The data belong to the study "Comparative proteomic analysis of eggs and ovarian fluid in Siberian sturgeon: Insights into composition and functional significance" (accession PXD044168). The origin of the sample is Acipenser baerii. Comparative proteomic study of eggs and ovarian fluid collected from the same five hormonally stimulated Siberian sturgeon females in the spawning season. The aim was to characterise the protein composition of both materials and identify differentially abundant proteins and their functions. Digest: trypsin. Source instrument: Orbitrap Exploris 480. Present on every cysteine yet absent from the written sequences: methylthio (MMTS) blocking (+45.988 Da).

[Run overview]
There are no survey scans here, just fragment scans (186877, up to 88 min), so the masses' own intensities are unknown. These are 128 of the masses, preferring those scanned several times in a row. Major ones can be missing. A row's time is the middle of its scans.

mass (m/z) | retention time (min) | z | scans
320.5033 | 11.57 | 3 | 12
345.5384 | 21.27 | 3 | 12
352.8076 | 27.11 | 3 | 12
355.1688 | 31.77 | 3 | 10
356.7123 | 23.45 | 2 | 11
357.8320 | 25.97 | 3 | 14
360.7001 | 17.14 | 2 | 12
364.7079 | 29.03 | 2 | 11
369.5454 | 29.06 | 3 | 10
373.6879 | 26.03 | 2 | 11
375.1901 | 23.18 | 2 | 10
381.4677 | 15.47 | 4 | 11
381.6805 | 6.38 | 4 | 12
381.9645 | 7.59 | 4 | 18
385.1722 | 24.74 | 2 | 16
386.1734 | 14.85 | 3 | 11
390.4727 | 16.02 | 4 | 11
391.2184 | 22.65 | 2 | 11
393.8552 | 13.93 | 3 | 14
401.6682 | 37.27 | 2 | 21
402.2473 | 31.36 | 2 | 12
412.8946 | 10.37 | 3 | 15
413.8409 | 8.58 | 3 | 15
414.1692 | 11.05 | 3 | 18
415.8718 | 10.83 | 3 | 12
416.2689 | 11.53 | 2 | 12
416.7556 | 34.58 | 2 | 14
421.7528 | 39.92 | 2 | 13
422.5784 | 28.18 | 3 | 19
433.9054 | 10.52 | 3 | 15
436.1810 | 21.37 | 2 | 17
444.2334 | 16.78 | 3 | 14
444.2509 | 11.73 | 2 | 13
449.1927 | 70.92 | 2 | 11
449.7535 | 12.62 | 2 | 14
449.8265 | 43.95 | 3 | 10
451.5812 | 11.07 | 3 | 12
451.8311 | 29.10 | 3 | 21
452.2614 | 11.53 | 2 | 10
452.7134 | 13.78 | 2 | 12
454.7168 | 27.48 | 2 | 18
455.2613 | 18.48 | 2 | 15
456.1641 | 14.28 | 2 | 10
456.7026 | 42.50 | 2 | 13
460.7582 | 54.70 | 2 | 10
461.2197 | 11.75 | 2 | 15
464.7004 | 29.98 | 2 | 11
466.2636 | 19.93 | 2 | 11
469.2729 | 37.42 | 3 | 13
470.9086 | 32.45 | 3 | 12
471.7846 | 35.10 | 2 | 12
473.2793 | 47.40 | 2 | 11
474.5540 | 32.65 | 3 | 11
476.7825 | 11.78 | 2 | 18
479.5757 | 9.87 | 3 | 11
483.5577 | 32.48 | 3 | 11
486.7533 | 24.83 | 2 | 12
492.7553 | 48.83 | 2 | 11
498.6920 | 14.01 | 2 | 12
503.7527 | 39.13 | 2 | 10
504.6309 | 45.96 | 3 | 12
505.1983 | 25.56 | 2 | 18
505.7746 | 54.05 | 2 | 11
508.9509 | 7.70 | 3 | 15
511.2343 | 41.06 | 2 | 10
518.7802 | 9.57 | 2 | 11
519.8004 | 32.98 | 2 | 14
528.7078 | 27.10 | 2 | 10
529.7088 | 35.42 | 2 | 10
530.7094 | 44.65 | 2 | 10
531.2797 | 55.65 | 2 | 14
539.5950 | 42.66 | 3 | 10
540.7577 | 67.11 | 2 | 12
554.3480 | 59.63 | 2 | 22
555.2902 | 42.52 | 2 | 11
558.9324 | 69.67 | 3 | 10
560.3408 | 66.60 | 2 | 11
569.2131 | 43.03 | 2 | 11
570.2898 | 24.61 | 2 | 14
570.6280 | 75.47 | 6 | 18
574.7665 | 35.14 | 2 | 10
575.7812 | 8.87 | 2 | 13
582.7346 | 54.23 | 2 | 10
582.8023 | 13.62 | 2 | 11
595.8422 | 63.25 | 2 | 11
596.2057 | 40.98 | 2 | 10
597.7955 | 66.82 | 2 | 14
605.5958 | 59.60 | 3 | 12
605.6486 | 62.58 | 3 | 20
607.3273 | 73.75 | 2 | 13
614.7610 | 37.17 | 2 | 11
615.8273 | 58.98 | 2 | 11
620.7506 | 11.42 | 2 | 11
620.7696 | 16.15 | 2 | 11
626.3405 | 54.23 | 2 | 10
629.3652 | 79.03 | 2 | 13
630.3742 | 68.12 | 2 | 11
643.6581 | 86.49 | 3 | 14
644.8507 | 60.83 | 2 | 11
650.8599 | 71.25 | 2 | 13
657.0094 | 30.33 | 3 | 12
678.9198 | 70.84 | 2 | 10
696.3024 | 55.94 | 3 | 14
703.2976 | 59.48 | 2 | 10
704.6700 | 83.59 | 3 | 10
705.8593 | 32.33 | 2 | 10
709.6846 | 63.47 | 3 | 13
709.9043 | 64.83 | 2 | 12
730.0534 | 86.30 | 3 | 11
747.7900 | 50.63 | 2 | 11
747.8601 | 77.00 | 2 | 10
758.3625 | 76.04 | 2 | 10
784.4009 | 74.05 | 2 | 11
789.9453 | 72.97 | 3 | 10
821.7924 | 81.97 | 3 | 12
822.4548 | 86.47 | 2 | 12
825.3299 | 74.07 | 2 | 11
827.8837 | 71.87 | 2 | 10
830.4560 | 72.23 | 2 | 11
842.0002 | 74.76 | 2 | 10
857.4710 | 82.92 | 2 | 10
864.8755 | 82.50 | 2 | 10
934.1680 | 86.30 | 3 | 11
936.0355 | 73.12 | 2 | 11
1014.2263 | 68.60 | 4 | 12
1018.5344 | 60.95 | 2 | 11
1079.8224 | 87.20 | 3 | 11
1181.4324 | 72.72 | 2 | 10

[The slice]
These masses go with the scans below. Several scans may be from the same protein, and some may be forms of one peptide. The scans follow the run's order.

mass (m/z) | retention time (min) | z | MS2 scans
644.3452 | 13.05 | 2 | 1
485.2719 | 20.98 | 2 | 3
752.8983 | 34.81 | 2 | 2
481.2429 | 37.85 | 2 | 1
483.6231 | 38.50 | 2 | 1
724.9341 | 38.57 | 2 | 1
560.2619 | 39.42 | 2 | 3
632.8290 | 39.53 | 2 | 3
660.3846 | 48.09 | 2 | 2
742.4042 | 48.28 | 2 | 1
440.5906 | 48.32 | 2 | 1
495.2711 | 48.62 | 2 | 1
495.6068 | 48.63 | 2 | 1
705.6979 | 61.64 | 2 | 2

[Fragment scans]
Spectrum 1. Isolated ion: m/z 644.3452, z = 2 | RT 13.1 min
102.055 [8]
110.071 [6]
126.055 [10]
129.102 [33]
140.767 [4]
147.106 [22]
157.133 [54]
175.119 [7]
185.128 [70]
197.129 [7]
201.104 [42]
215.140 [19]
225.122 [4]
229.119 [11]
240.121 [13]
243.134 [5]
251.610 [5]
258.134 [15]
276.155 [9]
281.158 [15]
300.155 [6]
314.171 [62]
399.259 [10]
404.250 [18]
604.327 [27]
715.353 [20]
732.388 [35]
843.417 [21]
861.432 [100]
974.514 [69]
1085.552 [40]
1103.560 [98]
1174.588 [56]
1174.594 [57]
Marked peaks: {"861.43": "y7", "1103.56": "y9", "185.13": "b2", "974.51": "y8", "314.17": "b3", "1174.59": "y10", "157.13": "a2", "1085.55": "y9-H2O", "732.39": "y6", "129.10": "y1-H2O", "604.33": "y5", "843.42": "y7-H2O", "215.14": "int EI-CO", "404.25": "y3", "276.16": "y2", "102.06": "immonium E", "243.13": "int EI", "225.12": "int EI-H2O"}
Likeliest peptide: IAEIEQAEKEK
Chance of being right: 0.99
From: T-complex protein 1 subunit beta (EOD39_18004, A0A444V1X6, Acipenser ruthenus)

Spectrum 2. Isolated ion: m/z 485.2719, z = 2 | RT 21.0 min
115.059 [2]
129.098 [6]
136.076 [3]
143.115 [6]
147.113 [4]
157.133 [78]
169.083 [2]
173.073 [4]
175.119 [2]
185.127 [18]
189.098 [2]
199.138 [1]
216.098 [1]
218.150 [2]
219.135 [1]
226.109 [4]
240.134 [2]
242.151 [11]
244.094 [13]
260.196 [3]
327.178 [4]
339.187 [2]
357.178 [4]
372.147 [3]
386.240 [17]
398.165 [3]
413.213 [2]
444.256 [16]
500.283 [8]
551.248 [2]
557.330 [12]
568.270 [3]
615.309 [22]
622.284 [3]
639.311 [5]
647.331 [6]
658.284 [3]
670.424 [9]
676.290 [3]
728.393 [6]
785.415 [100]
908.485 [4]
Marked peaks: {"785.42": "y8", "157.13": "a2", "615.31": "y6", "185.13": "b2", "386.24": "y4", "242.15": "b3", "500.28": "y5", "728.39": "y7", "147.11": "y1", "398.17": "int DNPA", "218.15": "y2", "240.13": "int PAA"}
Likeliest peptide: AIGIDNPAAK
Chance of being right: 0.99
From: T-complex protein 1 subunit beta (EOD39_18004, A0A444V1X6, Acipenser ruthenus)

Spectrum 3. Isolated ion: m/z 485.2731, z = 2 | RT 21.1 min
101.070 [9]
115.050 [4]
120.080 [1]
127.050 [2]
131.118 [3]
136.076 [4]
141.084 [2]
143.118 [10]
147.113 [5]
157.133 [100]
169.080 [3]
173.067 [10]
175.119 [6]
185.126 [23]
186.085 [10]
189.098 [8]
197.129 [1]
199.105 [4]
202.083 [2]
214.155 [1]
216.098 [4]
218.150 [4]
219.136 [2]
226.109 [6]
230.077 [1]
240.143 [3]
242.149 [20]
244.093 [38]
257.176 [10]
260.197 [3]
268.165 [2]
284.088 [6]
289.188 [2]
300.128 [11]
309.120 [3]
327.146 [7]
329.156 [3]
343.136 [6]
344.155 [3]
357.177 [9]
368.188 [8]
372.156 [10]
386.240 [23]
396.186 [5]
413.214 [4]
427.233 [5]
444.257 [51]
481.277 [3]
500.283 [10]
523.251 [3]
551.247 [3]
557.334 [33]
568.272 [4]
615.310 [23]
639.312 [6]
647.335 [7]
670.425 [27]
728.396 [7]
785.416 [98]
The same precursor as scan 2 and at about the same time. Shared peaks include that scan's b3, y1, y2, y4, y5, y6, y7 and y8.
Marked peaks: {"157.13": "a2", "785.42": "y8", "386.24": "y4", "185.13": "b2", "615.31": "y6", "242.15": "b3", "500.28": "y5", "728.40": "y7", "147.11": "y1", "218.15": "y2", "289.19": "y3", "202.08": "int DN-CO", "230.08": "int DN", "214.16": "a3"}
Likeliest peptide: AIGIDNPAAK
Chance of being right: 0.99
From: T-complex protein 1 subunit beta (EOD39_18004, A0A444V1X6, Acipenser ruthenus)

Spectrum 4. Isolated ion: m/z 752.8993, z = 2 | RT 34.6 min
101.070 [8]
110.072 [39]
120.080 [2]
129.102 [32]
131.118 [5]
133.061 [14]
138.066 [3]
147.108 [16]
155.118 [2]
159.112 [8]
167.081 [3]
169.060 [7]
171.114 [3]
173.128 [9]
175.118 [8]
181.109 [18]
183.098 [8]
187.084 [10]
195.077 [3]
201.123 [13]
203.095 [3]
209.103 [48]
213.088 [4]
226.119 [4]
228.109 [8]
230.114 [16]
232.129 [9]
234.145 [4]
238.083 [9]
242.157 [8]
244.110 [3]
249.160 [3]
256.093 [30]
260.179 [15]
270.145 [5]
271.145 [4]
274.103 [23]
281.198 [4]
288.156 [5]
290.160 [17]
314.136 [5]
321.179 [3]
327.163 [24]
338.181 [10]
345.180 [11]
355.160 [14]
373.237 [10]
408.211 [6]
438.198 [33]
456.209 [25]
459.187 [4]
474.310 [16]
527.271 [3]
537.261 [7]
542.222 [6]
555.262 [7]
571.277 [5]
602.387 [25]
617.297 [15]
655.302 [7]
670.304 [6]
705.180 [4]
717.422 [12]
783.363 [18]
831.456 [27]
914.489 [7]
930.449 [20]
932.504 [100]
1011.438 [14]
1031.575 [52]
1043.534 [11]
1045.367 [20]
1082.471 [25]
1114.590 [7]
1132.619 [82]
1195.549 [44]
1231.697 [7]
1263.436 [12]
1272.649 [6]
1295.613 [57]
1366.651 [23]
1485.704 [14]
Marked peaks: {"932.50": "y9", "1132.62": "y11", "1031.58": "y10", "129.10": "y1-H2O", "256.09": "b3-H2O", "831.46": "y8", "456.21": "b5-H2O", "602.39": "y6", "274.10": "b3", "230.11": "int GAT", "355.16": "b4-H2O", "169.06": "b2-H2O", "914.49": "y9-H2O", "1231.70": "y12", "270.15": "int SVT-H2O", "288.16": "int SVT"}
Likeliest peptide: EGSVTVTNDGATILK
Chance of being right: 0.99
From: T-complex protein 1 subunit beta (EOD39_18004, A0A444V1X6, Acipenser ruthenus)

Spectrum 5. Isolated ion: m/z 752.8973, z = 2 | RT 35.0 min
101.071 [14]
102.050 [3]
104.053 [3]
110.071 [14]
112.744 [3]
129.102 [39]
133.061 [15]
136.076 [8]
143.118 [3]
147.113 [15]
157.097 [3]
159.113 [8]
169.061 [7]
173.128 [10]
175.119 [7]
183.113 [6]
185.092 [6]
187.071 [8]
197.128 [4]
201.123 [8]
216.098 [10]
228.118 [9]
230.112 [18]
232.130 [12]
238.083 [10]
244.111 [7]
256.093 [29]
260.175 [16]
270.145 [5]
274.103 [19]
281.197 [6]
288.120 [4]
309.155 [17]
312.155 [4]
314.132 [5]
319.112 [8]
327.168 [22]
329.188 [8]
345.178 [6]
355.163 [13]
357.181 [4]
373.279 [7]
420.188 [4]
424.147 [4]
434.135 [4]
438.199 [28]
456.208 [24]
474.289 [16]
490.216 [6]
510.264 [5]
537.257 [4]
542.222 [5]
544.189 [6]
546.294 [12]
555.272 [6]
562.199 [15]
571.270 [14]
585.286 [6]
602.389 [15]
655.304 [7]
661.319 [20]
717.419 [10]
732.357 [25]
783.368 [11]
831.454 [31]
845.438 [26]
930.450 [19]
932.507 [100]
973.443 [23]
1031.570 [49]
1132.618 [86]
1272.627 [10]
The same precursor as scan 4 and at about the same time. Shared peaks include that scan's b3, y6, y8, y9, y10 and y11.
Marked peaks: {"932.51": "y9", "1132.62": "y11", "1031.57": "y10", "129.10": "y1-H2O", "831.45": "y8", "256.09": "b3-H2O", "456.21": "b5-H2O", "274.10": "b3", "230.11": "int GAT", "602.39": "y6", "147.11": "y1", "355.16": "b4-H2O", "717.42": "y7", "216.10": "int TN", "173.13": "int VT-CO", "201.12": "int VT", "187.07": "b2", "169.06": "b2-H2O", "373.28": "y3", "345.18": "int GSVT", "183.11": "int VT-H2O", "555.27": "b6-H2O"}
Likeliest peptide: EGSVTVTNDGATILK
Chance of being right: 0.99
From: T-complex protein 1 subunit beta (EOD39_18004, A0A444V1X6, Acipenser ruthenus)

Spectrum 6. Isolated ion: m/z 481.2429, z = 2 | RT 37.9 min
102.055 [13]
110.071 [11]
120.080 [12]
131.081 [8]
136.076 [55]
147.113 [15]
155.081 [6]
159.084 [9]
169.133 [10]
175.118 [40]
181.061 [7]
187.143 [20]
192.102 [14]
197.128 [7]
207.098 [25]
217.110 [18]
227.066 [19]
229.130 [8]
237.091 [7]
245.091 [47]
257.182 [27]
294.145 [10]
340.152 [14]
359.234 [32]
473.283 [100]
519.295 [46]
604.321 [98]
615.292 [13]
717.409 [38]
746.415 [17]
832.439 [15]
Marked peaks: {"473.28": "y4", "604.32": "y5", "175.12": "y1", "717.41": "y6", "359.23": "y3", "227.07": "b2-H2O", "832.44": "y7", "340.15": "b3-H2O", "102.06": "a1", "229.13": "y2-NH3"}
Likeliest peptide: EDLMNIAR
Chance of being right: 0.99
From: T-complex protein 1 subunit beta (EOD39_18004, A0A444V1X6, Acipenser ruthenus)

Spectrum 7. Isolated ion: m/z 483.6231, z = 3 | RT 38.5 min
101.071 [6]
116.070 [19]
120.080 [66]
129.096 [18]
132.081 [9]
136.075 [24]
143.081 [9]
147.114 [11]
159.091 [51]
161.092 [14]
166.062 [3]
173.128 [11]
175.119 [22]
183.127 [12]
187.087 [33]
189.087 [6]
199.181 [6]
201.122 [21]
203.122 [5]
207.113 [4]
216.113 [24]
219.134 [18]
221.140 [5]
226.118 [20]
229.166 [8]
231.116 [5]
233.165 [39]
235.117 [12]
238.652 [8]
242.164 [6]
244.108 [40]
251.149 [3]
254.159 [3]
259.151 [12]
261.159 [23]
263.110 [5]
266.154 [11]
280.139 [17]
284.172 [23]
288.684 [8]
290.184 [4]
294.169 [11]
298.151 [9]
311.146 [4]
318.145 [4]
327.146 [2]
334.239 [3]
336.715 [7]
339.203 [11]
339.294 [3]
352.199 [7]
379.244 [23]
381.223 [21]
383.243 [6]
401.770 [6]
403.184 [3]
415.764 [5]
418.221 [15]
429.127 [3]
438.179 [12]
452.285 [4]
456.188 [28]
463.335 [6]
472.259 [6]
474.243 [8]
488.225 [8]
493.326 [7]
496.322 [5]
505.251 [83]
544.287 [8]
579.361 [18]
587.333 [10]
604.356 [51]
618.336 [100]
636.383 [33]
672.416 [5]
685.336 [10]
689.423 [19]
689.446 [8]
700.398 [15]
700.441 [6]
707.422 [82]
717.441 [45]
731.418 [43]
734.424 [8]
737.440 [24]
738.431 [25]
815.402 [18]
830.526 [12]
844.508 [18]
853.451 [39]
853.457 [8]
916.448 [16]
Marked peaks: {"618.34": "y5", "505.25": "y4", "159.09": "immonium W", "604.36": "b5", "717.44": "b6", "731.42": "y6", "379.24": "b3", "175.12": "y1", "844.51": "y7", "418.22": "y3", "830.53": "b7", "294.17": "b5-NH3++", "339.20": "int PQI", "587.33": "b5-NH3", "488.23": "y4-NH3", "238.65": "b4++", "689.45": "a6", "101.07": "immonium Q", "415.76": "b7++", "452.29": "int PQII"}
Likeliest peptide: KIHPQIIISGWR picked at isotope +1
Chance of being right: 0.99
From: T-complex protein 1 subunit beta (EOD39_18004, A0A444V1X6, Acipenser ruthenus)

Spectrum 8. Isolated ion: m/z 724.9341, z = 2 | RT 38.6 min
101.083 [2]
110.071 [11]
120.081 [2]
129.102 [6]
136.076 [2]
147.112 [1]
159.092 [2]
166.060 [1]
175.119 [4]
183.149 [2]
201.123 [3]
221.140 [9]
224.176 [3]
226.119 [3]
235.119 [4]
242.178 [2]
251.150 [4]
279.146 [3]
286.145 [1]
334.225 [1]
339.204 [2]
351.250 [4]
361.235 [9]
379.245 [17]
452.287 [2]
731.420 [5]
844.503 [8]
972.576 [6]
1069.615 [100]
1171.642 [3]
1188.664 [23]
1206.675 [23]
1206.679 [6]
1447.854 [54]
Marked peaks: {"1069.62": "y9", "1447.85": "prec", "1206.68": "y10", "1188.66": "y10-H2O", "379.25": "b3", "110.07": "immonium H", "361.24": "b3-H2O", "844.50": "y7", "731.42": "y6", "251.15": "int IH", "235.12": "int HP", "351.25": "a3", "175.12": "y1", "201.12": "int IS", "226.12": "int PQ", "224.18": "b2-H2O", "159.09": "immonium W", "452.29": "int PQII", "339.20": "int PQI"}
Likeliest peptide: KIHPQIIISGWR picked at isotope +1
Chance of being right: 0.99
From: T-complex protein 1 subunit beta (EOD39_18004, A0A444V1X6, Acipenser ruthenus)

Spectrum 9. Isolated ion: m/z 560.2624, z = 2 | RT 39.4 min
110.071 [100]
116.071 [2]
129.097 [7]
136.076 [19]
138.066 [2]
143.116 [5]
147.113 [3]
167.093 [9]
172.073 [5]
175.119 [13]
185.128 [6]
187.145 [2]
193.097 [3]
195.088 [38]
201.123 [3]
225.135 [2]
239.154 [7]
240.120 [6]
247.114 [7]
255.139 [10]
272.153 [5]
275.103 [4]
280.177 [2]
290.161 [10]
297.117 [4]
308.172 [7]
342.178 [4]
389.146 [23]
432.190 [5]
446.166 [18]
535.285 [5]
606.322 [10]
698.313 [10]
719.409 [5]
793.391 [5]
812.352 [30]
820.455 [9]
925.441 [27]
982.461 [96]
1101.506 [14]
Marked peaks: {"110.07": "immonium H", "982.46": "y8", "195.09": "b2", "812.35": "y6", "925.44": "y7", "175.12": "y1", "290.16": "b3-H2O", "698.31": "y5", "167.09": "a2", "308.17": "b3", "280.18": "a3"}
Likeliest peptide: HGINCFINR
Chance of being right: 0.99
From: T-complex protein 1 subunit beta (EOD39_18004, A0A444V1X6, Acipenser ruthenus)

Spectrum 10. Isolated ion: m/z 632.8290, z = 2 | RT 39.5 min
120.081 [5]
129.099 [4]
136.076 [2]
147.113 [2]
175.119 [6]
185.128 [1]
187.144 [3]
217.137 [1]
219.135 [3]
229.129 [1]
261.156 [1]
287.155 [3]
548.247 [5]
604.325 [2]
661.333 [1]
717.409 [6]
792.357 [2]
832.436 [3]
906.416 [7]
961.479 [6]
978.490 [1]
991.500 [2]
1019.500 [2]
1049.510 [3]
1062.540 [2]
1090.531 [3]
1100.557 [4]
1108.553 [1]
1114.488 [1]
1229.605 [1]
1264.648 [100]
Compared with scan 6, this peptide measures about 303.17 Da heavier. The peaks in common include scan 6's y1, y5, y6 and y7.
Marked peaks: {"1264.65": "prec", "906.42": "b7", "961.48": "y8", "175.12": "y1", "717.41": "y6", "120.08": "immonium F", "548.25": "b4", "1100.56": "y9-NH3", "1090.53": "b9", "832.44": "y7", "1019.50": "b8", "1062.54": "a9", "991.50": "a8", "604.33": "y5", "661.33": "b5", "229.13": "y2-NH3"}
Likeliest peptide: FREDLMNIAR
Chance of being right: 0.99
From: T-complex protein 1 subunit beta (EOD39_18004, A0A444V1X6, Acipenser ruthenus)

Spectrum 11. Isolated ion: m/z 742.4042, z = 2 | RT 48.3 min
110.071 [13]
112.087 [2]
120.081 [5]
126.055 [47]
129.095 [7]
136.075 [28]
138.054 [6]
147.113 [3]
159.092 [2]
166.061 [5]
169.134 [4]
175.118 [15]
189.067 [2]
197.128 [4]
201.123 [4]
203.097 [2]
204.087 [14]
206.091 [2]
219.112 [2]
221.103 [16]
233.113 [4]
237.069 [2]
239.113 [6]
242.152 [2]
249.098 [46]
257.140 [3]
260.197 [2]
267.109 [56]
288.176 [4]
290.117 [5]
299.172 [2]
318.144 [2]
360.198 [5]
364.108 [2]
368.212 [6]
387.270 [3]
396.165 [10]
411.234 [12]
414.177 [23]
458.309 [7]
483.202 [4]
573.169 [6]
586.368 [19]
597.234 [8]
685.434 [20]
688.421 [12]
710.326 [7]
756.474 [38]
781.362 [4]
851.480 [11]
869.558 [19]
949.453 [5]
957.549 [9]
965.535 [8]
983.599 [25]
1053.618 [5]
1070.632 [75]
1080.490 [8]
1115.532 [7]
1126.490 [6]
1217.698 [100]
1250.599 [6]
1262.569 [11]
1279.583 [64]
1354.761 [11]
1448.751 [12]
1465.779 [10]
Marked peaks: {"1217.70": "y11", "1070.63": "y10", "267.11": "b2", "249.10": "b2-H2O", "756.47": "y7", "983.60": "y9", "414.18": "b3", "685.43": "y6", "586.37": "y5", "869.56": "y8", "175.12": "y1", "110.07": "immonium H", "1354.76": "y12", "396.17": "b3-H2O", "597.23": "b5-H2O", "458.31": "y4", "710.33": "b6-H2O", "239.11": "a2", "120.08": "immonium F", "781.36": "b7-H2O", "483.20": "b4-H2O", "387.27": "y3", "299.17": "int NLA", "112.09": "immonium R-NH3"}
Likeliest peptide: EHFSNLAVQAVLR
Chance of being right: 0.99
From: T-complex protein 1 subunit beta (EOD39_18004, A0A444V1X6, Acipenser ruthenus)

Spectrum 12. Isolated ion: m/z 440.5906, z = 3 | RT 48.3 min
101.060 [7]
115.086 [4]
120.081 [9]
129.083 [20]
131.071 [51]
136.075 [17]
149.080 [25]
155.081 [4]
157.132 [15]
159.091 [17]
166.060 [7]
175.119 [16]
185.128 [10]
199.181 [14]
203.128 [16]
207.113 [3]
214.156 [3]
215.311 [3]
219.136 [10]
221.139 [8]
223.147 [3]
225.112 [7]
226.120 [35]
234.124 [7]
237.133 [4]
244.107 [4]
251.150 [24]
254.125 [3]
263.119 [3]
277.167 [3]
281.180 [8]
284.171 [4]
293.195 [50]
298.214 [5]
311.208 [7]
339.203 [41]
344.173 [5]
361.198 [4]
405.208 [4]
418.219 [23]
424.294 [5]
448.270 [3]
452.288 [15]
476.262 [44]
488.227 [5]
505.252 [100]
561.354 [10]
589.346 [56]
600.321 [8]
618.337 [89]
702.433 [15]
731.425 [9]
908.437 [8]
Marked peaks: {"505.25": "y4", "618.34": "y5", "589.35": "b5", "476.26": "b4", "339.20": "int PQI", "226.12": "int PQ", "251.15": "b2", "418.22": "y3", "159.09": "immonium W", "175.12": "y1", "702.43": "b6", "452.29": "int PQII", "561.35": "a5", "731.43": "y6", "600.32": "y5-H2O", "488.23": "y4-NH3", "344.17": "y2-NH3", "361.20": "y2", "244.11": "int GW", "448.27": "a4"}
Likeliest peptide: IHPQIIISGWR
Chance of being right: 0.99
From: T-complex protein 1 subunit beta (EOD39_18004, A0A444V1X6, Acipenser ruthenus)

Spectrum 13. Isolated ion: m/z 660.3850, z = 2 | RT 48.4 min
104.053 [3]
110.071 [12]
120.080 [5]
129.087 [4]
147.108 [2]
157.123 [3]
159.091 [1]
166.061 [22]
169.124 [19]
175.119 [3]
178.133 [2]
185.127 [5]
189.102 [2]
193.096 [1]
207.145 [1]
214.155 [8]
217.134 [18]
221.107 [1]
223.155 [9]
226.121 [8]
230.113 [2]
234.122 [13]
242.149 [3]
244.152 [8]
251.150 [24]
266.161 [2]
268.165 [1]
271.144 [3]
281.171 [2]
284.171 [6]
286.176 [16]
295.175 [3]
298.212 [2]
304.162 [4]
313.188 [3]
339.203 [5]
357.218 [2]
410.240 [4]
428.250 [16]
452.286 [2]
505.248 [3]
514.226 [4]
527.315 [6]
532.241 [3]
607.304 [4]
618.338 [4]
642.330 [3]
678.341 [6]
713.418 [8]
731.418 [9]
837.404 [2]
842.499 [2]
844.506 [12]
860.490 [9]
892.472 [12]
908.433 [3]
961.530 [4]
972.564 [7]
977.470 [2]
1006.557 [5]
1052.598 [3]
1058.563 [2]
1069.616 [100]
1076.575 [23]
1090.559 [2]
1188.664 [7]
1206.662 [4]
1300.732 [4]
Same neutral mass as scan 12, at another charge and at about the same time. Shared peaks include scan 12's b2, y1, y4, y5 and y6.
Marked peaks: {"1069.62": "y9", "251.15": "b2", "286.18": "b5-H2O++", "110.07": "immonium H", "844.51": "y7", "223.16": "a2", "731.42": "y6", "214.16": "int QI-CO", "713.42": "y6-H2O", "1188.66": "y10-H2O", "972.56": "y8", "339.20": "int PQI", "618.34": "y5", "1206.66": "y10", "242.15": "int QI", "175.12": "y1", "505.25": "y4", "295.18": "b5++", "1052.60": "y9-NH3", "452.29": "int PQII", "159.09": "immonium W"}
Likeliest peptide: IHPQIIISGWR
Chance of being right: 0.99
From: T-complex protein 1 subunit beta (EOD39_18004, A0A444V1X6, Acipenser ruthenus)
Likely interfering peptide: IMNTFSVVPSPK (2+), giving y4 428.25, y5 527.32, y8 860.49, y9 961.53

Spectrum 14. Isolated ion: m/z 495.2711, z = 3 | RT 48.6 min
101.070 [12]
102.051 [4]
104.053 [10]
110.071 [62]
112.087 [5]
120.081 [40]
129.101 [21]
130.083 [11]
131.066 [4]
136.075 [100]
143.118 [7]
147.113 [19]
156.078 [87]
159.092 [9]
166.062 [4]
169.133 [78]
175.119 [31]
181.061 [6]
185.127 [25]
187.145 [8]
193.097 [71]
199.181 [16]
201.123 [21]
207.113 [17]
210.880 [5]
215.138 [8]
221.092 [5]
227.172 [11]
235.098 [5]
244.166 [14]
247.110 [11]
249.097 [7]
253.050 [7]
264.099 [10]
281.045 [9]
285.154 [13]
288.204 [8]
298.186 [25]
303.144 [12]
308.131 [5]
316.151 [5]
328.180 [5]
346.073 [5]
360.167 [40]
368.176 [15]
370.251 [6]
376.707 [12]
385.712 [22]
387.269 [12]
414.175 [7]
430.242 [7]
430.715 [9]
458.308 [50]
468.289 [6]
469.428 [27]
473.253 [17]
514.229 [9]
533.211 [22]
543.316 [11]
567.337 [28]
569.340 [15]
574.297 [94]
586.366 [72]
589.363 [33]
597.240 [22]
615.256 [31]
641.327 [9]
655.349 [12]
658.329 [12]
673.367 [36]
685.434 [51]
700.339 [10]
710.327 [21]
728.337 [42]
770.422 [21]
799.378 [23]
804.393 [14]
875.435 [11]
Same neutral mass as scan 11, in a different charge state and at about the same time. Recurring here: that scan's b3, y1, y3, y4, y5 and y6.
Marked peaks: {"586.37": "y5", "110.07": "immonium H", "685.43": "y6", "458.31": "y4", "728.34": "b6", "120.08": "immonium F", "175.12": "y1", "615.26": "b5", "799.38": "b7", "597.24": "b5-H2O", "710.33": "b6-H2O", "569.34": "y5-NH3", "101.07": "immonium Q", "387.27": "y3", "655.35": "b12++", "700.34": "a6", "288.20": "y2", "414.18": "b3", "249.10": "b2-H2O", "370.25": "y3-NH3", "308.13": "b5++", "112.09": "immonium R-NH3"}
Likeliest peptide: EHFSNLAVQAVLR
Chance of being right: 0.99
From: T-complex protein 1 subunit beta (EOD39_18004, A0A444V1X6, Acipenser ruthenus)

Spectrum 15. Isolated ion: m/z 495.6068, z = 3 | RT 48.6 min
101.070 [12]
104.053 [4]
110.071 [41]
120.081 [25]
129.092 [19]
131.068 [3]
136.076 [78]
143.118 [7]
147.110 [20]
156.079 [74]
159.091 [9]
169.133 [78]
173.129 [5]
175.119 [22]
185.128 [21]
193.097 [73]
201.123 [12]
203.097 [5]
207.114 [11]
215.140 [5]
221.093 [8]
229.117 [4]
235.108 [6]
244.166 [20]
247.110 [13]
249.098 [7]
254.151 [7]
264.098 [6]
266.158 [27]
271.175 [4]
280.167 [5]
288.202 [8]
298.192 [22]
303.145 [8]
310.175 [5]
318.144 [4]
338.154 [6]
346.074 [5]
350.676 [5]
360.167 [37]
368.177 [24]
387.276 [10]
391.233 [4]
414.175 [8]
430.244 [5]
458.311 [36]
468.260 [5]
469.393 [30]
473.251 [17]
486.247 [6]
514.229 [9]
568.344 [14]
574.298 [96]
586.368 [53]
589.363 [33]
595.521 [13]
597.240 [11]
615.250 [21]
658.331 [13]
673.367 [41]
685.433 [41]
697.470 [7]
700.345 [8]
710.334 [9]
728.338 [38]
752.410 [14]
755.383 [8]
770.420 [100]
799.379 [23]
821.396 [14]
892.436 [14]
Marked peaks: {"586.37": "y5", "685.43": "y6", "110.07": "immonium H", "728.34": "b6", "458.31": "y4", "120.08": "immonium F", "799.38": "b7", "175.12": "y1", "615.25": "b5", "101.07": "immonium Q", "597.24": "b5-H2O", "387.28": "y3", "710.33": "b6-H2O", "700.35": "a6", "288.20": "y2", "414.18": "b3", "249.10": "b2-H2O", "271.18": "y2-NH3"}
Likeliest peptide: EHFSNLAVQAVLR picked at isotope +1
Chance of being right: 0.99
From: T-complex protein 1 subunit beta (EOD39_18004, A0A444V1X6, Acipenser ruthenus)

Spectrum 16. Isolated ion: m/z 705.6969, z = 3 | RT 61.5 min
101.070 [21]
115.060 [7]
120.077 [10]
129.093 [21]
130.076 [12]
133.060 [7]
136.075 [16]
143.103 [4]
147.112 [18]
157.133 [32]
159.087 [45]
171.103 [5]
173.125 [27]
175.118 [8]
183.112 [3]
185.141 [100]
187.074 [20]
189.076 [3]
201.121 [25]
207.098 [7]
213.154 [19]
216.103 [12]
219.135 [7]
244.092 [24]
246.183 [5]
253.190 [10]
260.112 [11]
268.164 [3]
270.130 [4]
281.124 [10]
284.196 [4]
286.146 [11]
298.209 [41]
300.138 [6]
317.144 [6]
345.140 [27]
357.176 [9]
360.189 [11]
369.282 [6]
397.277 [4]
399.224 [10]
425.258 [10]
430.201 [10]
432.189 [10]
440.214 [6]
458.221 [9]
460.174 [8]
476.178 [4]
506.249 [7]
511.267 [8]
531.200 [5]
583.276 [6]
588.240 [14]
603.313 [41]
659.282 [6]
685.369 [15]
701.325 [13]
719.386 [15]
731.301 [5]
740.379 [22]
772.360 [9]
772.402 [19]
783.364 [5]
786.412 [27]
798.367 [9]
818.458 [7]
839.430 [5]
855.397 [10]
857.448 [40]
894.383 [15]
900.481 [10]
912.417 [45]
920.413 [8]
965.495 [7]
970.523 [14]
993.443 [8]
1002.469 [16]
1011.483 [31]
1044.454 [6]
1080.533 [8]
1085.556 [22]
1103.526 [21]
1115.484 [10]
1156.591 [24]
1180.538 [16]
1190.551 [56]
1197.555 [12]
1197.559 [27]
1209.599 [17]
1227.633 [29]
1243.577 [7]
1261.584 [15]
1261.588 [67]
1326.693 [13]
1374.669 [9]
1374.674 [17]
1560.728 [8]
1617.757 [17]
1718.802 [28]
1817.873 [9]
Marked peaks: {"1261.59": "y11", "1190.55": "y10", "603.31": "y5", "298.21": "b3", "157.13": "a2", "1718.80": "y16", "345.14": "int TGGE", "244.09": "int GGE", "740.38": "y6", "1103.53": "y9", "147.11": "y1", "1374.67": "y12", "1617.76": "y15", "1002.47": "y8", "360.19": "y3-NH3", "855.40": "y7", "772.36": "y14-NH3++", "1817.87": "y17", "357.18": "int GGEI", "1560.73": "y14", "1243.58": "y11-H2O", "246.18": "y2", "284.20": "int ALV", "397.28": "b4"}
Likeliest peptide: LALVTGGEIASTFDHPEMVK
Chance of being right: 0.99
From: T-complex protein 1 subunit beta (EOD39_18004, A0A444V1X6, Acipenser ruthenus)
Likely interfering peptide: ADQDTMQVAADIATSSHVQK (3+), giving b5 531.20, y7 786.41, y8 857.45, y10 1085.56, y11 1156.59, y12 1227.63, y13 1326.69

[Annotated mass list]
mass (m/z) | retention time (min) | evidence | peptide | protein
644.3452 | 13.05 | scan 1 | IAEIEQAEKEK | T-complex protein 1 subunit beta (A0A444V1X6)
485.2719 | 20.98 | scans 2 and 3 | AIGIDNPAAK | T-complex protein 1 subunit beta (A0A444V1X6)
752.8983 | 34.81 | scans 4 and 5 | EGSVTVTNDGATILK | T-complex protein 1 subunit beta (A0A444V1X6)
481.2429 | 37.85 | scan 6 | EDLMNIAR | T-complex protein 1 subunit beta (A0A444V1X6)
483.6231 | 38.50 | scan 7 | KIHPQIIISGWR picked at isotope +1 | T-complex protein 1 subunit beta (A0A444V1X6)
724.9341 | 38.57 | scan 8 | KIHPQIIISGWR picked at isotope +1 | T-complex protein 1 subunit beta (A0A444V1X6)
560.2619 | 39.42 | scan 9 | HGINCFINR | T-complex protein 1 subunit beta (A0A444V1X6)
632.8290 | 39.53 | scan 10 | FREDLMNIAR | T-complex protein 1 subunit beta (A0A444V1X6)
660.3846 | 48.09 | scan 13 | IHPQIIISGWR | T-complex protein 1 subunit beta (A0A444V1X6)
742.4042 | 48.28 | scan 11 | EHFSNLAVQAVLR | T-complex protein 1 subunit beta (A0A444V1X6)
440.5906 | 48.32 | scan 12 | IHPQIIISGWR | T-complex protein 1 subunit beta (A0A444V1X6)
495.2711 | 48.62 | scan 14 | EHFSNLAVQAVLR | T-complex protein 1 subunit beta (A0A444V1X6)
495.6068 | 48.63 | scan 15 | EHFSNLAVQAVLR picked at isotope +1 | T-complex protein 1 subunit beta (A0A444V1X6)
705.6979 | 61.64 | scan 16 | LALVTGGEIASTFDHPEMVK | T-complex protein 1 subunit beta (A0A444V1X6)

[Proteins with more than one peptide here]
- Scans 1, 2, 3, 4, 5, 6, 7, 8, 9, 10, 11, 12, 13, 14, 15 and 16: 10 peptides of T-complex protein 1 subunit beta (EOD39_18004, A0A444V1X6, Acipenser ruthenus). These scans cover residues 77-101, 139-150, 174-183, 196-208, 283-293, 304-312 and 342-361 of its 554 residues.